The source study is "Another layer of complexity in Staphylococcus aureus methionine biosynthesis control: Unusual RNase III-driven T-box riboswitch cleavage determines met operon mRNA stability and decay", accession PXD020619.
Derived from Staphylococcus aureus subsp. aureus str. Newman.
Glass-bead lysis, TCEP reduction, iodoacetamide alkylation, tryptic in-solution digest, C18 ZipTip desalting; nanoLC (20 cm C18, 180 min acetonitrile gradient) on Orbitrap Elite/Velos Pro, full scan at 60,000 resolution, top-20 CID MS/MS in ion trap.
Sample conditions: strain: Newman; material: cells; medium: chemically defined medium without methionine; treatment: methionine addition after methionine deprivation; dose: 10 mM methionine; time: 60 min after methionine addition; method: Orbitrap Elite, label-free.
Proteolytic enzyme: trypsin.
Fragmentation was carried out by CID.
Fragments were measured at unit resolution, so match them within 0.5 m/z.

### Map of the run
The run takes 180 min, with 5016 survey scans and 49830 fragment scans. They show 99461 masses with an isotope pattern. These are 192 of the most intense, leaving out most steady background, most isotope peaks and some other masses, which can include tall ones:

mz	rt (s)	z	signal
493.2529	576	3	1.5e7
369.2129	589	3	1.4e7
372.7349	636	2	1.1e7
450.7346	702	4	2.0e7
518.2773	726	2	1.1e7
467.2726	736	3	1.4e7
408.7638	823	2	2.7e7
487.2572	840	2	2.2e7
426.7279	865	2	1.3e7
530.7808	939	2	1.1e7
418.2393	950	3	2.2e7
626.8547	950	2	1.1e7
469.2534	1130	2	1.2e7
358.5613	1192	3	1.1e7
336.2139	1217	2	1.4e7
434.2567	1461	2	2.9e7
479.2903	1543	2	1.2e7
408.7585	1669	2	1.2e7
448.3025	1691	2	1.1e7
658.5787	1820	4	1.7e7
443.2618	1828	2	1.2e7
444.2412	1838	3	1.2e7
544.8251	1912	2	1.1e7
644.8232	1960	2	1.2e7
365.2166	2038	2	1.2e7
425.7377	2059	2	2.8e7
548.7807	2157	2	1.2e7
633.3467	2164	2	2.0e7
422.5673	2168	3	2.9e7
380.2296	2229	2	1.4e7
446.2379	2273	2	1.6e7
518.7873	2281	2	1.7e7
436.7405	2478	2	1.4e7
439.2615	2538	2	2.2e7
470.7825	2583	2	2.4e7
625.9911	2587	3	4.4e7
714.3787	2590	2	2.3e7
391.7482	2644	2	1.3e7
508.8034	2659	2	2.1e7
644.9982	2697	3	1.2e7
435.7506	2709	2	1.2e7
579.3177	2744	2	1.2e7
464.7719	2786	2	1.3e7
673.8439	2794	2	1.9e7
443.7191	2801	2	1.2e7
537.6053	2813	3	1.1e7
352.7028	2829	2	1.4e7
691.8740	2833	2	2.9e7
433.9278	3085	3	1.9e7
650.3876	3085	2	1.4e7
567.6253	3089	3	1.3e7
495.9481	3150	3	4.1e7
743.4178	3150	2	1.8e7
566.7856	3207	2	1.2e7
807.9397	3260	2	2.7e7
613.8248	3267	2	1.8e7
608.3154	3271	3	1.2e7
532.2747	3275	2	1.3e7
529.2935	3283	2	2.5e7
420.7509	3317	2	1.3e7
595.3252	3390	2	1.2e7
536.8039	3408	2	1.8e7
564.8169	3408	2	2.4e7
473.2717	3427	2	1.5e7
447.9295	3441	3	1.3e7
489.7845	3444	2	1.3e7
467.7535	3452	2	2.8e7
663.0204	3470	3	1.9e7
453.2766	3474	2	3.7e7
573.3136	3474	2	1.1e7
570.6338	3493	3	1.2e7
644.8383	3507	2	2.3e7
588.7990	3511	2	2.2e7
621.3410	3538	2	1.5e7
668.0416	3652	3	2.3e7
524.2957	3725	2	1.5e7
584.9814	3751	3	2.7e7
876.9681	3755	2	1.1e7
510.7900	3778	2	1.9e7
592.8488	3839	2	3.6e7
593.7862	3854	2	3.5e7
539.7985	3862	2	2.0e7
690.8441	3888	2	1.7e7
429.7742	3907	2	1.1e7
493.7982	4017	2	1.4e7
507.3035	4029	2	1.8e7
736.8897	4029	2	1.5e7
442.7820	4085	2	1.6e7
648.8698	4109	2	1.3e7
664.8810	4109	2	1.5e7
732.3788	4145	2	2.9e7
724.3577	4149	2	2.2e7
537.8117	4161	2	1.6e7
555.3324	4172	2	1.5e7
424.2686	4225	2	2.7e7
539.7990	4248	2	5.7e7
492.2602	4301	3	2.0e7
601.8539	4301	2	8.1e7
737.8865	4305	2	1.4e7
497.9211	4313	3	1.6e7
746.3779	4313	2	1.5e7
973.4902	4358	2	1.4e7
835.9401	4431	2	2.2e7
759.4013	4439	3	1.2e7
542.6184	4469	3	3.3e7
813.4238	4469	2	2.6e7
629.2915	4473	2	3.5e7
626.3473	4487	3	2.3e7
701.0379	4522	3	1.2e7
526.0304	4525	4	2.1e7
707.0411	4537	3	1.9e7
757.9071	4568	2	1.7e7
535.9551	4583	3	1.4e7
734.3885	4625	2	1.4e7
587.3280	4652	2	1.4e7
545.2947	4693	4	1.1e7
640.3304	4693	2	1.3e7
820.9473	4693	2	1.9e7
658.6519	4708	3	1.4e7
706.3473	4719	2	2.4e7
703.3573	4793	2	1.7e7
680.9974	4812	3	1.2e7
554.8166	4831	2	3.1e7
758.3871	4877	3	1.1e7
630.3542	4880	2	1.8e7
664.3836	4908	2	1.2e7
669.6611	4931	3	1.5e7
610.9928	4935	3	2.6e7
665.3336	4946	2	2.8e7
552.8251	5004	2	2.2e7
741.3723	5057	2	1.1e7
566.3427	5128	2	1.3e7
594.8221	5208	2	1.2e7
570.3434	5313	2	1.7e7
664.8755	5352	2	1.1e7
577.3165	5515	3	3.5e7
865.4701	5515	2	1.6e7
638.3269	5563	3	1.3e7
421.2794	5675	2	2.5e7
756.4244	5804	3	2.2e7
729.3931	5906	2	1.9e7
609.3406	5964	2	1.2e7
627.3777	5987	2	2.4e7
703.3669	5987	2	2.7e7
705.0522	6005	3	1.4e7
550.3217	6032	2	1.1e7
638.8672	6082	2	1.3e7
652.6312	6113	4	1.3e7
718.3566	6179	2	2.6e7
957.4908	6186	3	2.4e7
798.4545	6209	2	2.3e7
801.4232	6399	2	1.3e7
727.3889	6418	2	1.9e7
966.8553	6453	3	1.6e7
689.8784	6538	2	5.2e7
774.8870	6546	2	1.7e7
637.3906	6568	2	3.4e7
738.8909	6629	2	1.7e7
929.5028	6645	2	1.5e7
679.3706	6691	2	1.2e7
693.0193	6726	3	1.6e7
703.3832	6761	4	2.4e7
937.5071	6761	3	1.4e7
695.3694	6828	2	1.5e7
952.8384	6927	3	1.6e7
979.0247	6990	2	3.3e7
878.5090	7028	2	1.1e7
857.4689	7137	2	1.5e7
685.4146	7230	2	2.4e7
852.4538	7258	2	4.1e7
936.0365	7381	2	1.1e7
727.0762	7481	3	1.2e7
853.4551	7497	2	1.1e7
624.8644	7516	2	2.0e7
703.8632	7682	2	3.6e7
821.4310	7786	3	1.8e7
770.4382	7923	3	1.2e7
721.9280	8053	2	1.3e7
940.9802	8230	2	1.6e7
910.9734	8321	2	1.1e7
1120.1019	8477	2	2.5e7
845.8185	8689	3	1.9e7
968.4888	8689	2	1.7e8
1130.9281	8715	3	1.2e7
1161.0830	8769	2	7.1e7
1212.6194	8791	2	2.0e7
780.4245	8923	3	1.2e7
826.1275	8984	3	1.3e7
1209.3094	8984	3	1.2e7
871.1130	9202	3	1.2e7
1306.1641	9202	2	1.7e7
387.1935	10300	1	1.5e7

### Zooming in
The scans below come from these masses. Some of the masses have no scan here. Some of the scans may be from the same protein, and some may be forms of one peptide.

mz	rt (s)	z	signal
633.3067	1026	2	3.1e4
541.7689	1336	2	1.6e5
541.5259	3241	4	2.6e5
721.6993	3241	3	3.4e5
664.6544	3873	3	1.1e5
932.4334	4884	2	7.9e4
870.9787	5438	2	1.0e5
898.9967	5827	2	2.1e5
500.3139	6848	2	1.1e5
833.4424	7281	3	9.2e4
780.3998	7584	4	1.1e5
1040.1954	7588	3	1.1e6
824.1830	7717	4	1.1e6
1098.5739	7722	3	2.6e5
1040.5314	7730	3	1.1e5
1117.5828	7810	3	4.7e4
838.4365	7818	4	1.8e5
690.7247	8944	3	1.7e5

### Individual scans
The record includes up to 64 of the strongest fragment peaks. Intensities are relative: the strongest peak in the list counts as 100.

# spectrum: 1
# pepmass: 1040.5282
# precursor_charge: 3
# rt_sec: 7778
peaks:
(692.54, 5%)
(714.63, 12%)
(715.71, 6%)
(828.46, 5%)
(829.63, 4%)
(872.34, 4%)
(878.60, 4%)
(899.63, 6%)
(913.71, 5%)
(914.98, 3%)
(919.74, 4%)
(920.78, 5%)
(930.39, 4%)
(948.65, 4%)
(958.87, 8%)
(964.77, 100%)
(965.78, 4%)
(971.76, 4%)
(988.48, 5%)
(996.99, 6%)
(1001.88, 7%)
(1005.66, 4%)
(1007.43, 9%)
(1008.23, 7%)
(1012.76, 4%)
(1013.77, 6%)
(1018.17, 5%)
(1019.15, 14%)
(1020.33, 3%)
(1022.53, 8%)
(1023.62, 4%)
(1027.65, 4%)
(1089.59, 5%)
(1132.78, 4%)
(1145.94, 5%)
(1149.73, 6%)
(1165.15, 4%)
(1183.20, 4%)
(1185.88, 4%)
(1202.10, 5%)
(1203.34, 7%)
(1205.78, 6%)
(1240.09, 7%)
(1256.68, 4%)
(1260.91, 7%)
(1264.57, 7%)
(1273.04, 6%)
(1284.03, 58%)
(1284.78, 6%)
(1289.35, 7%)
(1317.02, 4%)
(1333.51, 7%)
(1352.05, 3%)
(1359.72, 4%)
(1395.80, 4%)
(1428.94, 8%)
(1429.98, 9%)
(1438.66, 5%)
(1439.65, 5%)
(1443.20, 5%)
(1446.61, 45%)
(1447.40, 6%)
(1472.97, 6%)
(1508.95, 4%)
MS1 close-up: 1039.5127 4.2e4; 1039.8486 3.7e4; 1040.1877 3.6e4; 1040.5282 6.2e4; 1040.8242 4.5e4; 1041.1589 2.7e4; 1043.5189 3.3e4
Labelled peaks: y23²⁺ 1284.03; y26²⁺ 1446.61; y6 714.63; y18²⁺ 1022.53; y8 899.63; y10 1149.73; y6 iso1 715.71; y7 828.46
Hits:
* INPEVPVDLVIDHSVQ(+0.98)VDSYANPEALER (confidence 55%)
* INPEVPVDLVIDHSVQVDSYANPEALER selected as M+1 (confidence 30%)
Protein: Aconitate hydratase A (acnA, P63433)

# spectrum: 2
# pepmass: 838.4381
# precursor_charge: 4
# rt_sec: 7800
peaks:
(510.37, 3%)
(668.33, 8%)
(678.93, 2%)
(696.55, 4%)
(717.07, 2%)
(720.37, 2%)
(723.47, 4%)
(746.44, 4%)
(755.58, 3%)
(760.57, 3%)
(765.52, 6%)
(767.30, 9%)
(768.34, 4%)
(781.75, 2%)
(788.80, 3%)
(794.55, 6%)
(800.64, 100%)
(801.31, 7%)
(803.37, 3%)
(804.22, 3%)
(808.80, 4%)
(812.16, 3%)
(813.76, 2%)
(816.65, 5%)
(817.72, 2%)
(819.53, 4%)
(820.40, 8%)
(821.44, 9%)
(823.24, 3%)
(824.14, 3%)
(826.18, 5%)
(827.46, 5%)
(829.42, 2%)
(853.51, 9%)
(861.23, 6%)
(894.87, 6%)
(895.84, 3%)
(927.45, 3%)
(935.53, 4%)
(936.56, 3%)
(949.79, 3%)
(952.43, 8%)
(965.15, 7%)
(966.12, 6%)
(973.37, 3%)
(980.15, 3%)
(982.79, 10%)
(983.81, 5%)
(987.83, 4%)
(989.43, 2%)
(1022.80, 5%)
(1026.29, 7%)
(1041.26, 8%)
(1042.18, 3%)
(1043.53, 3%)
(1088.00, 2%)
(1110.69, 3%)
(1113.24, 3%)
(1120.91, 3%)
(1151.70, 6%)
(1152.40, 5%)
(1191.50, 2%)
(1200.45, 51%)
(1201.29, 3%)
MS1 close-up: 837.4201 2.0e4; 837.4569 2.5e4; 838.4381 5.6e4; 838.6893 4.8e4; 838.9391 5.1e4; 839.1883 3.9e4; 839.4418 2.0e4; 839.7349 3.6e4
Labelled peaks: y22³⁺ 800.64; y22²⁺ 1200.45; b7 853.51; y7 767.30; b5 668.33; b8 952.43; y6 696.55; y7 iso1 768.34; y9 1043.53; y4 510.37
Hits:
* (+57.02)-AFDNYNAVPPATGIVHQVNLEYLASVVHVR (confidence 35%)
Protein: Aconitate hydratase A (acnA, P63433), if the peptide is right

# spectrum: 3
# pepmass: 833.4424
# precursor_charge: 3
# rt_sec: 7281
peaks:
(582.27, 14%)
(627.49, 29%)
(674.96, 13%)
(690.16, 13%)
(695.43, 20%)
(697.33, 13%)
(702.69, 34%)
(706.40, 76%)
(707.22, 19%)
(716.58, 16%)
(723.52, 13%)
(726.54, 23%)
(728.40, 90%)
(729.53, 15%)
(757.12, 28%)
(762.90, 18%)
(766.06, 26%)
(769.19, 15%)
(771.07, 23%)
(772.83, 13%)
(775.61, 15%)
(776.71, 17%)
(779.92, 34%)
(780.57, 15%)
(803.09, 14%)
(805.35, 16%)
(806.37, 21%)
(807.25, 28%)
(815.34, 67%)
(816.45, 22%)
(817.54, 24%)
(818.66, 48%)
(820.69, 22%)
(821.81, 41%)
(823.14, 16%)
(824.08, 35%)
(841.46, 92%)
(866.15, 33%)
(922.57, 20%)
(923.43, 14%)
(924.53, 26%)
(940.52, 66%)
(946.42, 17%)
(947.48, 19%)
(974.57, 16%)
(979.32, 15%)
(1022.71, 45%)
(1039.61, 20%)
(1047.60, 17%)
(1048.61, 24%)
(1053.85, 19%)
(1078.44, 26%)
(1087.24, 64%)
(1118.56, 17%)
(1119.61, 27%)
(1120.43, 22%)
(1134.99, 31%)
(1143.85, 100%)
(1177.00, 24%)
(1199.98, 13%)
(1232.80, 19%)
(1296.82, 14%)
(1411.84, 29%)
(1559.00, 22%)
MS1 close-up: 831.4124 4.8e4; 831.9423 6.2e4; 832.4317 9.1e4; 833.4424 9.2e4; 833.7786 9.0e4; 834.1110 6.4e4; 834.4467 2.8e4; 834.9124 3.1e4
Labelled peaks: y19²⁺ 1143.85; y7 841.46; y6 728.40; b12²⁺ 706.40; y8 940.52; y18²⁺ 1087.24; y17²⁺ 1022.71; b13²⁺ 779.92; y14²⁺ 866.15; b12 1411.84; y5 or a6 627.49; b8 924.53; b20²⁺ 1177.00; b13-H2O²⁺ 771.07; b13 1559.00; b14-H2O²⁺ 820.69; y15²⁺ or y8-H2O 922.57; y19³⁺ 762.90; y6 iso1 729.53; y16²⁺ 979.32; b11 1296.82
Hits:
* VLLESLLRQEDDFVITDDHIK (confidence 99%)
Protein: Aconitate hydratase A (acnA, P63433)

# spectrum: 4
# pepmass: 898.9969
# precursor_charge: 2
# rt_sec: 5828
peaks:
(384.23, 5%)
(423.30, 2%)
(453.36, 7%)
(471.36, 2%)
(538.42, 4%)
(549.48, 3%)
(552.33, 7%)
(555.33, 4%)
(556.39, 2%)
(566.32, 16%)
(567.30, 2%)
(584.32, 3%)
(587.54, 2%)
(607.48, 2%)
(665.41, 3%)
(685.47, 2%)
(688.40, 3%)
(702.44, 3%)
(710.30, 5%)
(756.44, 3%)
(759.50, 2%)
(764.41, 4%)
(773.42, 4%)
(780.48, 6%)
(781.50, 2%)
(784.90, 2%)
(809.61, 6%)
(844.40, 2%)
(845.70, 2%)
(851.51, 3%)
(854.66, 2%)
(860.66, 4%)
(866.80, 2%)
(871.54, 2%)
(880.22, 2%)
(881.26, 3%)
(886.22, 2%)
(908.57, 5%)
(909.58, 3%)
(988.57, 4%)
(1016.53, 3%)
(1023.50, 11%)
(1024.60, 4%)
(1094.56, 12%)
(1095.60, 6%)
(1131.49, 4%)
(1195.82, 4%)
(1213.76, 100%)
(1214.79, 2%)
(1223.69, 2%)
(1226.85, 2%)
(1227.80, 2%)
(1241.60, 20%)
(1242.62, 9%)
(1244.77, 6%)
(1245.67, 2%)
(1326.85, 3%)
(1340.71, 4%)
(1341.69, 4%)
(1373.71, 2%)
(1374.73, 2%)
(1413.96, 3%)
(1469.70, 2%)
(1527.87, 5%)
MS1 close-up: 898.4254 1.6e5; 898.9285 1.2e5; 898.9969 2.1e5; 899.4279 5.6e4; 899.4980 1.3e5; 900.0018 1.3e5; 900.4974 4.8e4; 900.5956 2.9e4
Labelled peaks: y12 1213.76; b5-H2O 566.32; b4-H2O 453.36; b7 809.61; b3 384.23; y15 1527.87; y15²⁺ 764.41; y10 988.57; y8 860.66; y13 1326.85; y14 1413.96; b5 584.32; y6 688.40; b4 471.36; y12²⁺ 607.48; y7 759.50; y12 iso1 1214.79
Hits:
* (+57.02)-LVNSLPQGATATDLALR (confidence 70%)
Protein: Aconitate hydratase A (acnA, P63433), if the peptide is right

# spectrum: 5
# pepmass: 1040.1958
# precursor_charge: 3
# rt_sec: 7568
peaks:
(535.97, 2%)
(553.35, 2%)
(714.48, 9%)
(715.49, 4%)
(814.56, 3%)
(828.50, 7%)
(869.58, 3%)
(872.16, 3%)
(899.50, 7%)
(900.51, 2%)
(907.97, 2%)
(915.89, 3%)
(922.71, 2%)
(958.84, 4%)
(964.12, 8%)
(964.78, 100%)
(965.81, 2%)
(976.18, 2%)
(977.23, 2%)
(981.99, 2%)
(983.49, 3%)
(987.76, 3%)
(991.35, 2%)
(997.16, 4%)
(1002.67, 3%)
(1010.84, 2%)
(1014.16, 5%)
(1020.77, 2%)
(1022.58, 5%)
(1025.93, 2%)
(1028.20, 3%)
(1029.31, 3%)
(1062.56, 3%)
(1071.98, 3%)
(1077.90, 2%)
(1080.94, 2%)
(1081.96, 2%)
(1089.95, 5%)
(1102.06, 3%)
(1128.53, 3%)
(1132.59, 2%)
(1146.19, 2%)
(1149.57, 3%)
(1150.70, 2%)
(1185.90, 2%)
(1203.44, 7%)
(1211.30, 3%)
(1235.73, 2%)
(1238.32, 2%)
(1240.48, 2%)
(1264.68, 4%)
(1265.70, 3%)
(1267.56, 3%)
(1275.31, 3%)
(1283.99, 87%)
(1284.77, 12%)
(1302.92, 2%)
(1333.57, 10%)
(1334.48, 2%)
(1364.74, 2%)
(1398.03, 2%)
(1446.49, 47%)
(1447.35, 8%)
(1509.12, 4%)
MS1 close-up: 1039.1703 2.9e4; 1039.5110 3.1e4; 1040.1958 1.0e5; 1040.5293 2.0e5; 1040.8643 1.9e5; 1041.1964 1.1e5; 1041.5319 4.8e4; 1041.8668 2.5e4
Labelled peaks: y26³⁺ 964.78; y23²⁺ 1283.99; y26²⁺ 1446.49; y24²⁺ 1333.57; y6 714.48; y7 828.50; y8 899.50; y11 1264.68; y6 iso1 715.49; y10 1149.57; y11 iso1 1265.70; b15²⁺ 814.56; y9 1062.56; b19²⁺ 1029.31; y21²⁺ 1185.90; y8 iso1 900.51; b21²⁺ 1146.19; y10-NH3 1132.59; b5 553.35; y10 iso1 1150.70
Hits:
* INPEVPVDLVIDHSVQVDSYANPEALER (confidence 99%)
Protein: Aconitate hydratase A (acnA, P63433)

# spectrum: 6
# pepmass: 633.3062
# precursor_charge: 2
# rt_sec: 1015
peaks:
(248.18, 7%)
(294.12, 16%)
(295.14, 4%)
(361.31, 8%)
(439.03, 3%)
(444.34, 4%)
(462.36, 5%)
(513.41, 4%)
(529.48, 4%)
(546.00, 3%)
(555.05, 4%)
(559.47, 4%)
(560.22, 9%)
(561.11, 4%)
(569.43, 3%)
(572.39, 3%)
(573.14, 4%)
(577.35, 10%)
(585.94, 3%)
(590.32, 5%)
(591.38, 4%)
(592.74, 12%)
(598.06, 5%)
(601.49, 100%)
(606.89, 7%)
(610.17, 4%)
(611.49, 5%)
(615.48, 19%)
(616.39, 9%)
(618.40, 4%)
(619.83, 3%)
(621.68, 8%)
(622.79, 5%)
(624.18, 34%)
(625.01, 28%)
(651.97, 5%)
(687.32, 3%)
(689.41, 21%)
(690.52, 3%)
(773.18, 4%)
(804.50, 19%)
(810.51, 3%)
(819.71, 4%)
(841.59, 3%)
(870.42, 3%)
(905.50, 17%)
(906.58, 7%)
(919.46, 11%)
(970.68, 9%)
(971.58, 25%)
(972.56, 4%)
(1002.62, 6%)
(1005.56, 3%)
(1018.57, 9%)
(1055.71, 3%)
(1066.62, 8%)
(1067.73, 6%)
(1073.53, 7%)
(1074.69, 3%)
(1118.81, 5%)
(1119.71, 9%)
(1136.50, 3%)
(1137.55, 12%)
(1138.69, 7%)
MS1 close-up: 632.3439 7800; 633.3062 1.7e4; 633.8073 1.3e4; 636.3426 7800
Labelled peaks: parent-H2O²⁺ 624.18; y7 689.41; y8 804.50; b9 905.50; y11 1137.55; y9 919.46; b5 577.35; b11 1119.71; b5-NH3 560.22; b10 1018.57; y10 1066.62; y3 361.31; b9 iso1 906.58; y2 248.18; y11 iso1 1138.69; y10 iso1 1067.73; y6 590.32; b4 462.36; b5-NH3 iso1 561.11; b4-H2O 444.34; y7 iso1 690.52; y6-H2O 572.39
Hits:
* KAM(+15.99)DDVGGDITK (confidence 99%)
Protein: Aconitate hydratase A (acnA, P63433)

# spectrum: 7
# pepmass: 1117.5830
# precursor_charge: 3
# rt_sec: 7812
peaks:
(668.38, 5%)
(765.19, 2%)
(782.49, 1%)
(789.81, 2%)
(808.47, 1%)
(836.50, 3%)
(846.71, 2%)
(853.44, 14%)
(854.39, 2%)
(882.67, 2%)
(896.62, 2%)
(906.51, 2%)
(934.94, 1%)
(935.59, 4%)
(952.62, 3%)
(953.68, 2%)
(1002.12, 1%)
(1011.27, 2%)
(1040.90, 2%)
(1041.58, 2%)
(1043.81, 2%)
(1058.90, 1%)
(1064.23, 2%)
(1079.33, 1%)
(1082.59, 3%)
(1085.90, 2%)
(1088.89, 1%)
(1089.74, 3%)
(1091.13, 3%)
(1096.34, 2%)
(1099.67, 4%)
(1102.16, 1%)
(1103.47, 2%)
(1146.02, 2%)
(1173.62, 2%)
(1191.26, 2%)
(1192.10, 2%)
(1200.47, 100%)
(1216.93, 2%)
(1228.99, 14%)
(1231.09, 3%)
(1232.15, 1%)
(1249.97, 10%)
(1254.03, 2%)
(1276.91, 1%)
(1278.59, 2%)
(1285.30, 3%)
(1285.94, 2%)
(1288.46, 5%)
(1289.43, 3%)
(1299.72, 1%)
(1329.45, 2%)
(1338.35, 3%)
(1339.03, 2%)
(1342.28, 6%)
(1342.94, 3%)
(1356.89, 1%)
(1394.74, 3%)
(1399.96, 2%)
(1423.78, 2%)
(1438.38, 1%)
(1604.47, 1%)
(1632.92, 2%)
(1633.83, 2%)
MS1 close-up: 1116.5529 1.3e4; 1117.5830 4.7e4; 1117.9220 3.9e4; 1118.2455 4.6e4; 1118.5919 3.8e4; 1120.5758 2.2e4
Labelled peaks: y22²⁺ 1200.47; b7 853.44; y23²⁺ 1249.97; y25²⁺ 1342.28; b5 668.38; b8-NH3 935.59; b7-NH3 836.50; b8 952.62; y24²⁺ 1285.30; y20²⁺ 1103.47; y26²⁺ 1423.78; y22-H2O²⁺ 1191.26; y12 1399.96; b7 iso1 854.39; b8 iso1 953.68
Hits:
* (+57.02)-AFDNYNAVPPATGIVHQVNLEYLASVVHVR (confidence 35%)
Protein: Aconitate hydratase A (acnA, P63433), if the peptide is right

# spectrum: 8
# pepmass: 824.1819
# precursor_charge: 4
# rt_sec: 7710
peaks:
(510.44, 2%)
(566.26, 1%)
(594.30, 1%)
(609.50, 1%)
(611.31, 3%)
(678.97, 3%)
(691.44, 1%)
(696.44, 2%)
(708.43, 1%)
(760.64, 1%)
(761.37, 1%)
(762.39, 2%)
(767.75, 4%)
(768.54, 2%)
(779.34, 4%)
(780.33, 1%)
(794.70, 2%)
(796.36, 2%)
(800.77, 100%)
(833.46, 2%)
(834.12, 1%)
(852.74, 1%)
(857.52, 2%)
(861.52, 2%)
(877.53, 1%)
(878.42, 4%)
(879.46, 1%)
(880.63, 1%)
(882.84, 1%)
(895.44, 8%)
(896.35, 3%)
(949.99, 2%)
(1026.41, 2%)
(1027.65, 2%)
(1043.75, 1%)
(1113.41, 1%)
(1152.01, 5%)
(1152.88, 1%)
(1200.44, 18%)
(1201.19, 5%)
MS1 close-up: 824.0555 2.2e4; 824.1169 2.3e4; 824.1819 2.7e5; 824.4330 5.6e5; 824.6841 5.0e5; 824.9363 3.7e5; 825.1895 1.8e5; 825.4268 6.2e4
Labelled peaks: y22³⁺ 800.77; y22²⁺ 1200.44; b8 895.44; b8-NH3 878.42; b7-NH3 779.34; b8 iso1 896.35; b5 611.31; y24³⁺ 857.52; b7 796.36; y6 696.44; b8-NH3 iso1 879.46; b7-NH3 iso1 780.33
Hits:
* AFDNYNAVPPATGIVHQVNLEYLASVVHVR (confidence 90%)
Protein: Aconitate hydratase A (acnA, P63433)

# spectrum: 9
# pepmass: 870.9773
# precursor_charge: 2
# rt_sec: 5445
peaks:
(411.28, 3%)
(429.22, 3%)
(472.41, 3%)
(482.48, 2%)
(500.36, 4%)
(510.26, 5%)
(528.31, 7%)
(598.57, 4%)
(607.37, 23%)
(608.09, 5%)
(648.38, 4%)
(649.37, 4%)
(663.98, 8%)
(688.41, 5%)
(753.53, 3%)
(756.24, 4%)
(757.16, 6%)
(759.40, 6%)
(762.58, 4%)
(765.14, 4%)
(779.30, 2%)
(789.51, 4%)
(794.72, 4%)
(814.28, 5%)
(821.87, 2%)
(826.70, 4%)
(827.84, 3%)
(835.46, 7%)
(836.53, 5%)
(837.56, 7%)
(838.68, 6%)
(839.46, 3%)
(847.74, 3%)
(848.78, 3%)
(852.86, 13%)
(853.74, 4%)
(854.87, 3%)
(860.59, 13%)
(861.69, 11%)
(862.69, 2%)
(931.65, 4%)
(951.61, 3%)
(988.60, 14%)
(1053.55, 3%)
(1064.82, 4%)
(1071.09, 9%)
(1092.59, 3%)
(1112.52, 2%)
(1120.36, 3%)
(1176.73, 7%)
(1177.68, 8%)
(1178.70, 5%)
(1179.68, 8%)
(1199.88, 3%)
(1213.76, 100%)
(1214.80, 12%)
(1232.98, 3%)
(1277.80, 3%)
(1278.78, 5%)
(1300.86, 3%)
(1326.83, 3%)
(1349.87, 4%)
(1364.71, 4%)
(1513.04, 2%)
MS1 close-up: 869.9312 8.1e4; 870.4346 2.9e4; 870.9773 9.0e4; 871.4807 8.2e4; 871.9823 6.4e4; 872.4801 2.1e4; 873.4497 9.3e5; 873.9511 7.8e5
Labelled peaks: y12 1213.76; b6-H2O 607.37; y10 988.60; y8 860.59; y12 iso1 1214.80; y13²⁺ 663.98; b5 528.31; y7 759.40; b5-H2O 510.26; y6 688.41; y9 931.65; b14-H2O 1364.71; a5 500.36; y4 472.41; b7 753.53; y13 1326.83; b11 1053.55
Hits:
* LVN(+0.98)SLPQGATATDLALR (confidence 95%)
Protein: Aconitate hydratase A (acnA, P63433)

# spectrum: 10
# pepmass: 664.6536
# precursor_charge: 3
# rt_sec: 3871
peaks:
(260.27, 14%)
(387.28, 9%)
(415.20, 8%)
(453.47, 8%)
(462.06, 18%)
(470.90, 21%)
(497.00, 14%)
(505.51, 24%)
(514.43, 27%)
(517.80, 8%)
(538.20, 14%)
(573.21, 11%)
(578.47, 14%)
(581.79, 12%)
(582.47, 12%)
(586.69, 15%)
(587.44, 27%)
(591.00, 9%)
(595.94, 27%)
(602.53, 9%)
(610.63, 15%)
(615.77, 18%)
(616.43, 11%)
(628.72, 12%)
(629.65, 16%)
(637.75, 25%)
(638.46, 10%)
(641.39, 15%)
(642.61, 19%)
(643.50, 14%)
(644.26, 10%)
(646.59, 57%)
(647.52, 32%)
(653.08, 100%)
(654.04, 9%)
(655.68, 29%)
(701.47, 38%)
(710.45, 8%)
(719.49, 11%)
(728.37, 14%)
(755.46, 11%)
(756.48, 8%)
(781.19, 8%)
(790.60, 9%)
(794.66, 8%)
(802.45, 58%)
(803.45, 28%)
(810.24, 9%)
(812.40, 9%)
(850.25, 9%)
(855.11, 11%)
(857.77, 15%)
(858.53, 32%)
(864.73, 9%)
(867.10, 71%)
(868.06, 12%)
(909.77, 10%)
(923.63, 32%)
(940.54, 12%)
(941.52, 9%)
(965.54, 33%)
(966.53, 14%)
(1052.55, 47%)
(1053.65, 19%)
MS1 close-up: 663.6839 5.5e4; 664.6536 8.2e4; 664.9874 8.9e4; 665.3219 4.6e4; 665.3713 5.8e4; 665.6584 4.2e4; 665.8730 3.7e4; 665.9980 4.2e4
Labelled peaks: b14²⁺ 867.10; y6 802.45; b11²⁺ 646.59; y8 1052.55; y5 701.47; y7 965.54; b15²⁺ 923.63; y6 iso1 803.45; b10²⁺ 595.94; b9²⁺ 514.43; b8²⁺ 470.90; y8 iso1 1053.65; b5 641.39; y2 260.27; y7 iso1 966.53; y4 538.20; b8 940.54; b6 755.46; b7 812.40; y9²⁺ 591.00; b8 iso1 941.52; y13²⁺ 790.60
Hits:
* KHFDLNGQSYTYYDLK (confidence 99%)
Protein: Aconitate hydratase A (acnA, P63433)

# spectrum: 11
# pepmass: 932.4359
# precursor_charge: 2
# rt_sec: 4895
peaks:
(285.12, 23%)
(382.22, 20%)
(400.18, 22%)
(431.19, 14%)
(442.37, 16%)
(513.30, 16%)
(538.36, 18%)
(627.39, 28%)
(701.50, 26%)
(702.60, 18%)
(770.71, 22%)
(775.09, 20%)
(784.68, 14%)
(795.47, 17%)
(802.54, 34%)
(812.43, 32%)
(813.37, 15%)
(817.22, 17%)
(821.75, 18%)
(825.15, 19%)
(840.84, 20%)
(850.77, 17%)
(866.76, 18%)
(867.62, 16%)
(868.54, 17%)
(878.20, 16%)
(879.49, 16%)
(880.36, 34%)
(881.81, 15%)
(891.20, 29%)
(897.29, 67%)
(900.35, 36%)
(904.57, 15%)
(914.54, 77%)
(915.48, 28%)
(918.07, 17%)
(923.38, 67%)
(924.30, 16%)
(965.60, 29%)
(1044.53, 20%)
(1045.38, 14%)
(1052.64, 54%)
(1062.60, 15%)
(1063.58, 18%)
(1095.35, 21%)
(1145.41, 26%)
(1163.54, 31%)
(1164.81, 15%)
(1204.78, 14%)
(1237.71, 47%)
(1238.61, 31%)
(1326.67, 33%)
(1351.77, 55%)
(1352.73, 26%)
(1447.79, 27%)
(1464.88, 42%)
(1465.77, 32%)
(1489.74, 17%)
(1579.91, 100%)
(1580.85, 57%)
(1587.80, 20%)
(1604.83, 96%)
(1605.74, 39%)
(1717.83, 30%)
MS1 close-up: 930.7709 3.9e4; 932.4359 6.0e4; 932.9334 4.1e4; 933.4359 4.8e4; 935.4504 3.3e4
Compared with scan 10, the neutral mass is about 128.08 Da lighter. Recurring here: scan 10's y4, y5, y6, y7 and y8. Shifted by that mass: scan 10's b5 to 513.30 (b4 here), b6 to 627.39 (b5 here), b8 to 812.43 (b7 here).
Labelled peaks: y13 1579.91; b13 1604.83; parent-H2O²⁺ 923.38; y13 iso1 1580.85; y11 1351.77; y8 1052.64; y10 1237.71; y12 1464.88; b13 iso1 1605.74; y6 802.54; b11 1326.67; b7 812.43; y12 iso1 1465.77; y10 iso1 1238.61; b10 1163.54; b14 1717.83; y7 965.60; b5 627.39; y12-NH3 1447.79; y11 iso1 1352.73; y5 701.50; b2 285.12; b3 400.18; b3-H2O 382.22; b13-NH3 1587.80; b9-H2O 1044.53; y4 538.36; b7-NH3 795.47; b12 1489.74; b4 513.30; b7 iso1 813.37; b9 1062.60; b9-H2O iso1 1045.38
Hits:
* HFDLNGQSYTYYDLK (confidence 99%)
Protein: Aconitate hydratase A (acnA, P63433)

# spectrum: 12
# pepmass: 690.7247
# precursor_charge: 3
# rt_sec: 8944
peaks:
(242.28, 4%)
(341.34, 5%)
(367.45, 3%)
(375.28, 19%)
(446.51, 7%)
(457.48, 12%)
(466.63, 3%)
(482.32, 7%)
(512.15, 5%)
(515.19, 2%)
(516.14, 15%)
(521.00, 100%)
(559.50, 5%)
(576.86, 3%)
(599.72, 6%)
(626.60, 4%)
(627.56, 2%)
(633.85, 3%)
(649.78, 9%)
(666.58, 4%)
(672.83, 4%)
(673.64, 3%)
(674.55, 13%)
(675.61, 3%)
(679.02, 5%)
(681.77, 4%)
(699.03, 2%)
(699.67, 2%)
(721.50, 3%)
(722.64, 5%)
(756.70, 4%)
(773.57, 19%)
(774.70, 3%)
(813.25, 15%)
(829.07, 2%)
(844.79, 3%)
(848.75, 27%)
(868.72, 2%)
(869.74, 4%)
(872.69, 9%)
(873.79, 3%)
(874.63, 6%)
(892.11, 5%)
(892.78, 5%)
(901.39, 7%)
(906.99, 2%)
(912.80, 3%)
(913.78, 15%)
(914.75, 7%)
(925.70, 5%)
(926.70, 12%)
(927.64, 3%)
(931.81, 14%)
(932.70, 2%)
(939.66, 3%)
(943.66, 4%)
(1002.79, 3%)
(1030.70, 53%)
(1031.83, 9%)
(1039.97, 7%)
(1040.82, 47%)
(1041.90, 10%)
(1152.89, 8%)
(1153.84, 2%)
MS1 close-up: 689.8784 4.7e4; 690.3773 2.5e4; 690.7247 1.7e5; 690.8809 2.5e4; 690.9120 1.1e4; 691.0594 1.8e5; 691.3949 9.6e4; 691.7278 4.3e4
Labelled peaks: y10²⁺ 521.00; b9 1030.70; y10 1040.82; b16²⁺ 848.75; y7 or b6 773.57; y3 375.28; b9²⁺ 516.14; b15²⁺ 813.25; b8 931.81; y6 674.55; y9-NH3 926.70; y10 iso1 1041.90; y13²⁺ or b12²⁺ 649.78; b9 iso1 1031.83; y8 872.69; y4 446.51; y17²⁺ 901.39; b7 874.63; y5 559.50; y9-H2O 925.70; y9 943.66; b5 626.60; a2 242.28; y9-NH3 iso1 927.64; y16²⁺ 844.79; y6 iso1 675.61; y8 iso1 873.79; b13²⁺ 699.03; b8 iso1 932.70
Hits:
* (+57.02)-VILQDFTGVPAVVDLASLR (confidence 70%)
Protein: Aconitate hydratase A (acnA, P63433), if the peptide is right

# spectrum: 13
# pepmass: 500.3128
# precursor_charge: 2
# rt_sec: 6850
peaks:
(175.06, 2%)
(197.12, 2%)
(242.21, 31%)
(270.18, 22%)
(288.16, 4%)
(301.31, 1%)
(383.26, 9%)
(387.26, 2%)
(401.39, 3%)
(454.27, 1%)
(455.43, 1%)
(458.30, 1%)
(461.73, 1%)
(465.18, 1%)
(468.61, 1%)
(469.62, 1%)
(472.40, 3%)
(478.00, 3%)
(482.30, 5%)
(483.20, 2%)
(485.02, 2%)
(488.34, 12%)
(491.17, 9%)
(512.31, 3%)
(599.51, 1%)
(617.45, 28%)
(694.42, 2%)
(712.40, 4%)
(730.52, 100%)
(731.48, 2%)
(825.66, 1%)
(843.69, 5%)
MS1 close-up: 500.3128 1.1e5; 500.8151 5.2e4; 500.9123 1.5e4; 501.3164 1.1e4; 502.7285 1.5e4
Labelled peaks: y6 730.52; a2 242.21; y5 617.45; b2 270.18; y4 488.34; b3 383.26; parent-H2O²⁺ 491.17; y7 843.69; y2 288.16; b4 512.31; y3 401.39; b6-H2O 694.42; y1 175.06; y6 iso1 731.48
Hits:
* (+57.02)-VLLESLLR (confidence 85%)
Protein: Aconitate hydratase A (acnA, P63433)

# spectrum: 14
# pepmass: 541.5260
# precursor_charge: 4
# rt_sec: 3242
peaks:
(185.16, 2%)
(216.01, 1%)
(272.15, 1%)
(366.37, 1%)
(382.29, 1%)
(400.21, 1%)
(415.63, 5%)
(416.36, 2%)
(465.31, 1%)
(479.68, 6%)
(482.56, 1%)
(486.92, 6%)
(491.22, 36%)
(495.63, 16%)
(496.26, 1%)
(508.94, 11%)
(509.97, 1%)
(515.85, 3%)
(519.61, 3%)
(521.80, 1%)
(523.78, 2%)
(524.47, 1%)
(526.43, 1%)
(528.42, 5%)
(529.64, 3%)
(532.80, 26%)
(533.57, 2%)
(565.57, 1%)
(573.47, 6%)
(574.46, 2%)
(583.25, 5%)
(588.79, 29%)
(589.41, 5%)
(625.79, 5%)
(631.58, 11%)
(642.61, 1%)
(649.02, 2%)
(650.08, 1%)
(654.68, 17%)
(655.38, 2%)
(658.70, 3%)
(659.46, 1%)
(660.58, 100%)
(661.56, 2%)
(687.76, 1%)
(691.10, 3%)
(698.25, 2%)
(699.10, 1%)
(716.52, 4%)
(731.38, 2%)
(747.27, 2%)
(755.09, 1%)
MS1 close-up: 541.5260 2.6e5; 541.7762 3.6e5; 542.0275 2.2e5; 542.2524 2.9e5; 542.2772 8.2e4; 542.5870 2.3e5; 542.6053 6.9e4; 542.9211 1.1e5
Labelled peaks: y18³⁺ 660.58; y16³⁺ 588.79; y18-H2O³⁺ or y18-NH3³⁺ 654.68; y9²⁺ 508.94; y17³⁺ 631.58; y10²⁺ 573.47; y13²⁺ 716.52; b2 185.16
Hits:
* ALSQFGKDGNEGEVPFKPSR (confidence 99%)
Protein: Aconitate hydratase A (acnA, P63433)

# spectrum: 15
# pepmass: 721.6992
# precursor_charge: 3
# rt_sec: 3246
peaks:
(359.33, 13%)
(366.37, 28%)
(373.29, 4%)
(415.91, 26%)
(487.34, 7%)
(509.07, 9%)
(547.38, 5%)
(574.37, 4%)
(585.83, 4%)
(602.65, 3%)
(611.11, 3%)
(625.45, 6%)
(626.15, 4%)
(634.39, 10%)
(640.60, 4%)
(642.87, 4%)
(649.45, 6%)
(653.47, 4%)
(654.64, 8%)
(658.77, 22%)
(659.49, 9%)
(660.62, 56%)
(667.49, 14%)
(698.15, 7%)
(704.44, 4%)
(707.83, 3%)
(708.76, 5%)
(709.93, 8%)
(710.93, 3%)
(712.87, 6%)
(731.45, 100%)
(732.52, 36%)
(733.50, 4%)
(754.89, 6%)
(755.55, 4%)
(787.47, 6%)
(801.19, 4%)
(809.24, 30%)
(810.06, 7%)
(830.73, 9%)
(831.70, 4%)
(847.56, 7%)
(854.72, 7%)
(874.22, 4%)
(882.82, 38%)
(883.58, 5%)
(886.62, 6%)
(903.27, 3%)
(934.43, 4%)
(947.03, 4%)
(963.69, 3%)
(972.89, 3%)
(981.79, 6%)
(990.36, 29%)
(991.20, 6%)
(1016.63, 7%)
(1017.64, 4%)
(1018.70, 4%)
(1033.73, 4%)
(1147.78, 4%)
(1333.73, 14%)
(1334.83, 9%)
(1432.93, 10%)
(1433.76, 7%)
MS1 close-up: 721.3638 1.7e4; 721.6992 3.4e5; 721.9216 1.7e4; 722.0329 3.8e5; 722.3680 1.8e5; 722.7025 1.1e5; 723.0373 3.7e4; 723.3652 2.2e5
Labelled peaks: y6 731.45; y18³⁺ 660.62; y16²⁺ 882.82; y15²⁺ 809.24; y18²⁺ 990.36; y6²⁺ 366.37; y7²⁺ 415.91; b13 1333.73; b13²⁺ 667.49; y3 359.33; b14 1432.93; y5 634.39; y7 830.73; b13 iso1 1334.83; y9²⁺ 509.07; y4 487.34; b8 847.56; b14 iso1 1433.76; y9 1016.63; b9-H2O 886.62; b5 547.38; y7 iso1 831.70; b11 1147.78; y9 iso1 1017.64; b11²⁺ 574.37; b17²⁺ 903.27
Hits:
* ALSQFGKDGNEGEVPFKPSR (confidence 99%)
Protein: Aconitate hydratase A (acnA, P63433)

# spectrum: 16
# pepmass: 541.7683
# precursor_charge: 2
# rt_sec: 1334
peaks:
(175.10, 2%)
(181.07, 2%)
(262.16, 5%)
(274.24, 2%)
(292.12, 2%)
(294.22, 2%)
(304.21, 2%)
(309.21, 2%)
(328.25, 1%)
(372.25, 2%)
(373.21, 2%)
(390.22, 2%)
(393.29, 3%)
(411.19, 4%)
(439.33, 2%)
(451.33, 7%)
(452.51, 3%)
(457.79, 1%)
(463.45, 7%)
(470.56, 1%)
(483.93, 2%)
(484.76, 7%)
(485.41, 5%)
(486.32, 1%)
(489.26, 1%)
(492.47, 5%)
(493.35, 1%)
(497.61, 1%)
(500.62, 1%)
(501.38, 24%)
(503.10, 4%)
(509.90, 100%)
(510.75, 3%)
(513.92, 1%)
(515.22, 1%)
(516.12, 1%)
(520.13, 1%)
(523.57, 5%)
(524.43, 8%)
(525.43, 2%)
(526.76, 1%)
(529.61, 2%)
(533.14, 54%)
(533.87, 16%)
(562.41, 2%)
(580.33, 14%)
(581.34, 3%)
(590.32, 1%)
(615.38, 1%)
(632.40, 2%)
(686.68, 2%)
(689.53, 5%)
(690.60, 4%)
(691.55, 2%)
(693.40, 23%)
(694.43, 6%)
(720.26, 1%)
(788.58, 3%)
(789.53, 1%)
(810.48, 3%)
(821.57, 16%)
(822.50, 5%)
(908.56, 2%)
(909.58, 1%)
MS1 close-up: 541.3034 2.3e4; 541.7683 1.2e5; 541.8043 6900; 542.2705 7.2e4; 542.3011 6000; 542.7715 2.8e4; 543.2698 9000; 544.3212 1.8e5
Labelled peaks: parent-H2O²⁺ 533.14; y5 693.40; y6 821.57; y4 580.33; y3 451.33; y7²⁺ 484.76; y5 iso1 694.43; b4-H2O 485.41; b2 262.16; y6 iso1 822.50; y3 iso1 452.51; y4 iso1 581.34; b5 632.40; b3-NH3 373.21; b7 908.56; b7 iso1 909.58
Hits:
* NM(+15.99)KLEFER (confidence 99%)
Protein: Aconitate hydratase A (acnA, P63433)

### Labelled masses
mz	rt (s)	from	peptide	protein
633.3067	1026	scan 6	KAM(+15.99)DDVGGDITK	acnA
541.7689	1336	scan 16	NM(+15.99)KLEFER	acnA
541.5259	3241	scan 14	ALSQFGKDGNEGEVPFKPSR	acnA
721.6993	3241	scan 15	ALSQFGKDGNEGEVPFKPSR	acnA
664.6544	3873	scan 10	KHFDLNGQSYTYYDLK	acnA
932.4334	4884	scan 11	HFDLNGQSYTYYDLK	acnA
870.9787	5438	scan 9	LVN(+0.98)SLPQGATATDLALR	acnA
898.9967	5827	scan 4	(+57.02)-LVNSLPQGATATDLALR (uncertain)	acnA, if the peptide is right
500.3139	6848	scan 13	(+57.02)-VLLESLLR	acnA
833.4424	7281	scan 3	VLLESLLRQEDDFVITDDHIK	acnA
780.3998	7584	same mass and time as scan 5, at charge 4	INPEVPVDLVIDHSVQVDSYANPEALER	acnA
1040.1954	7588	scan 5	INPEVPVDLVIDHSVQVDSYANPEALER	acnA
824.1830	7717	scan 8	AFDNYNAVPPATGIVHQVNLEYLASVVHVR	acnA
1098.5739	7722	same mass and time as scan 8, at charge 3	AFDNYNAVPPATGIVHQVNLEYLASVVHVR	acnA
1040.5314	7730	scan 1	INPEVPVDLVIDHSVQ(+0.98)VDSYANPEALER (modification uncertain)	acnA
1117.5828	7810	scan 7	(+57.02)-AFDNYNAVPPATGIVHQVNLEYLASVVHVR (only a guess)	acnA, if the peptide is right
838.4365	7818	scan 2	(+57.02)-AFDNYNAVPPATGIVHQVNLEYLASVVHVR (only a guess)	acnA, if the peptide is right
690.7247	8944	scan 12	(+57.02)-VILQDFTGVPAVVDLASLR (uncertain)	acnA, if the peptide is right

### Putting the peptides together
- Scans 1, 3, 5, 6, 8, 9, 10, 11, 13, 14, 15 and 16: 10 peptides of Aconitate hydratase A (acnA, P63433). These scans cover residues 11-26, 45-85, 105-152, 166-195 and 254-270 of its 901 residues. Scans 2, 4, 7 and 12 may belong here too.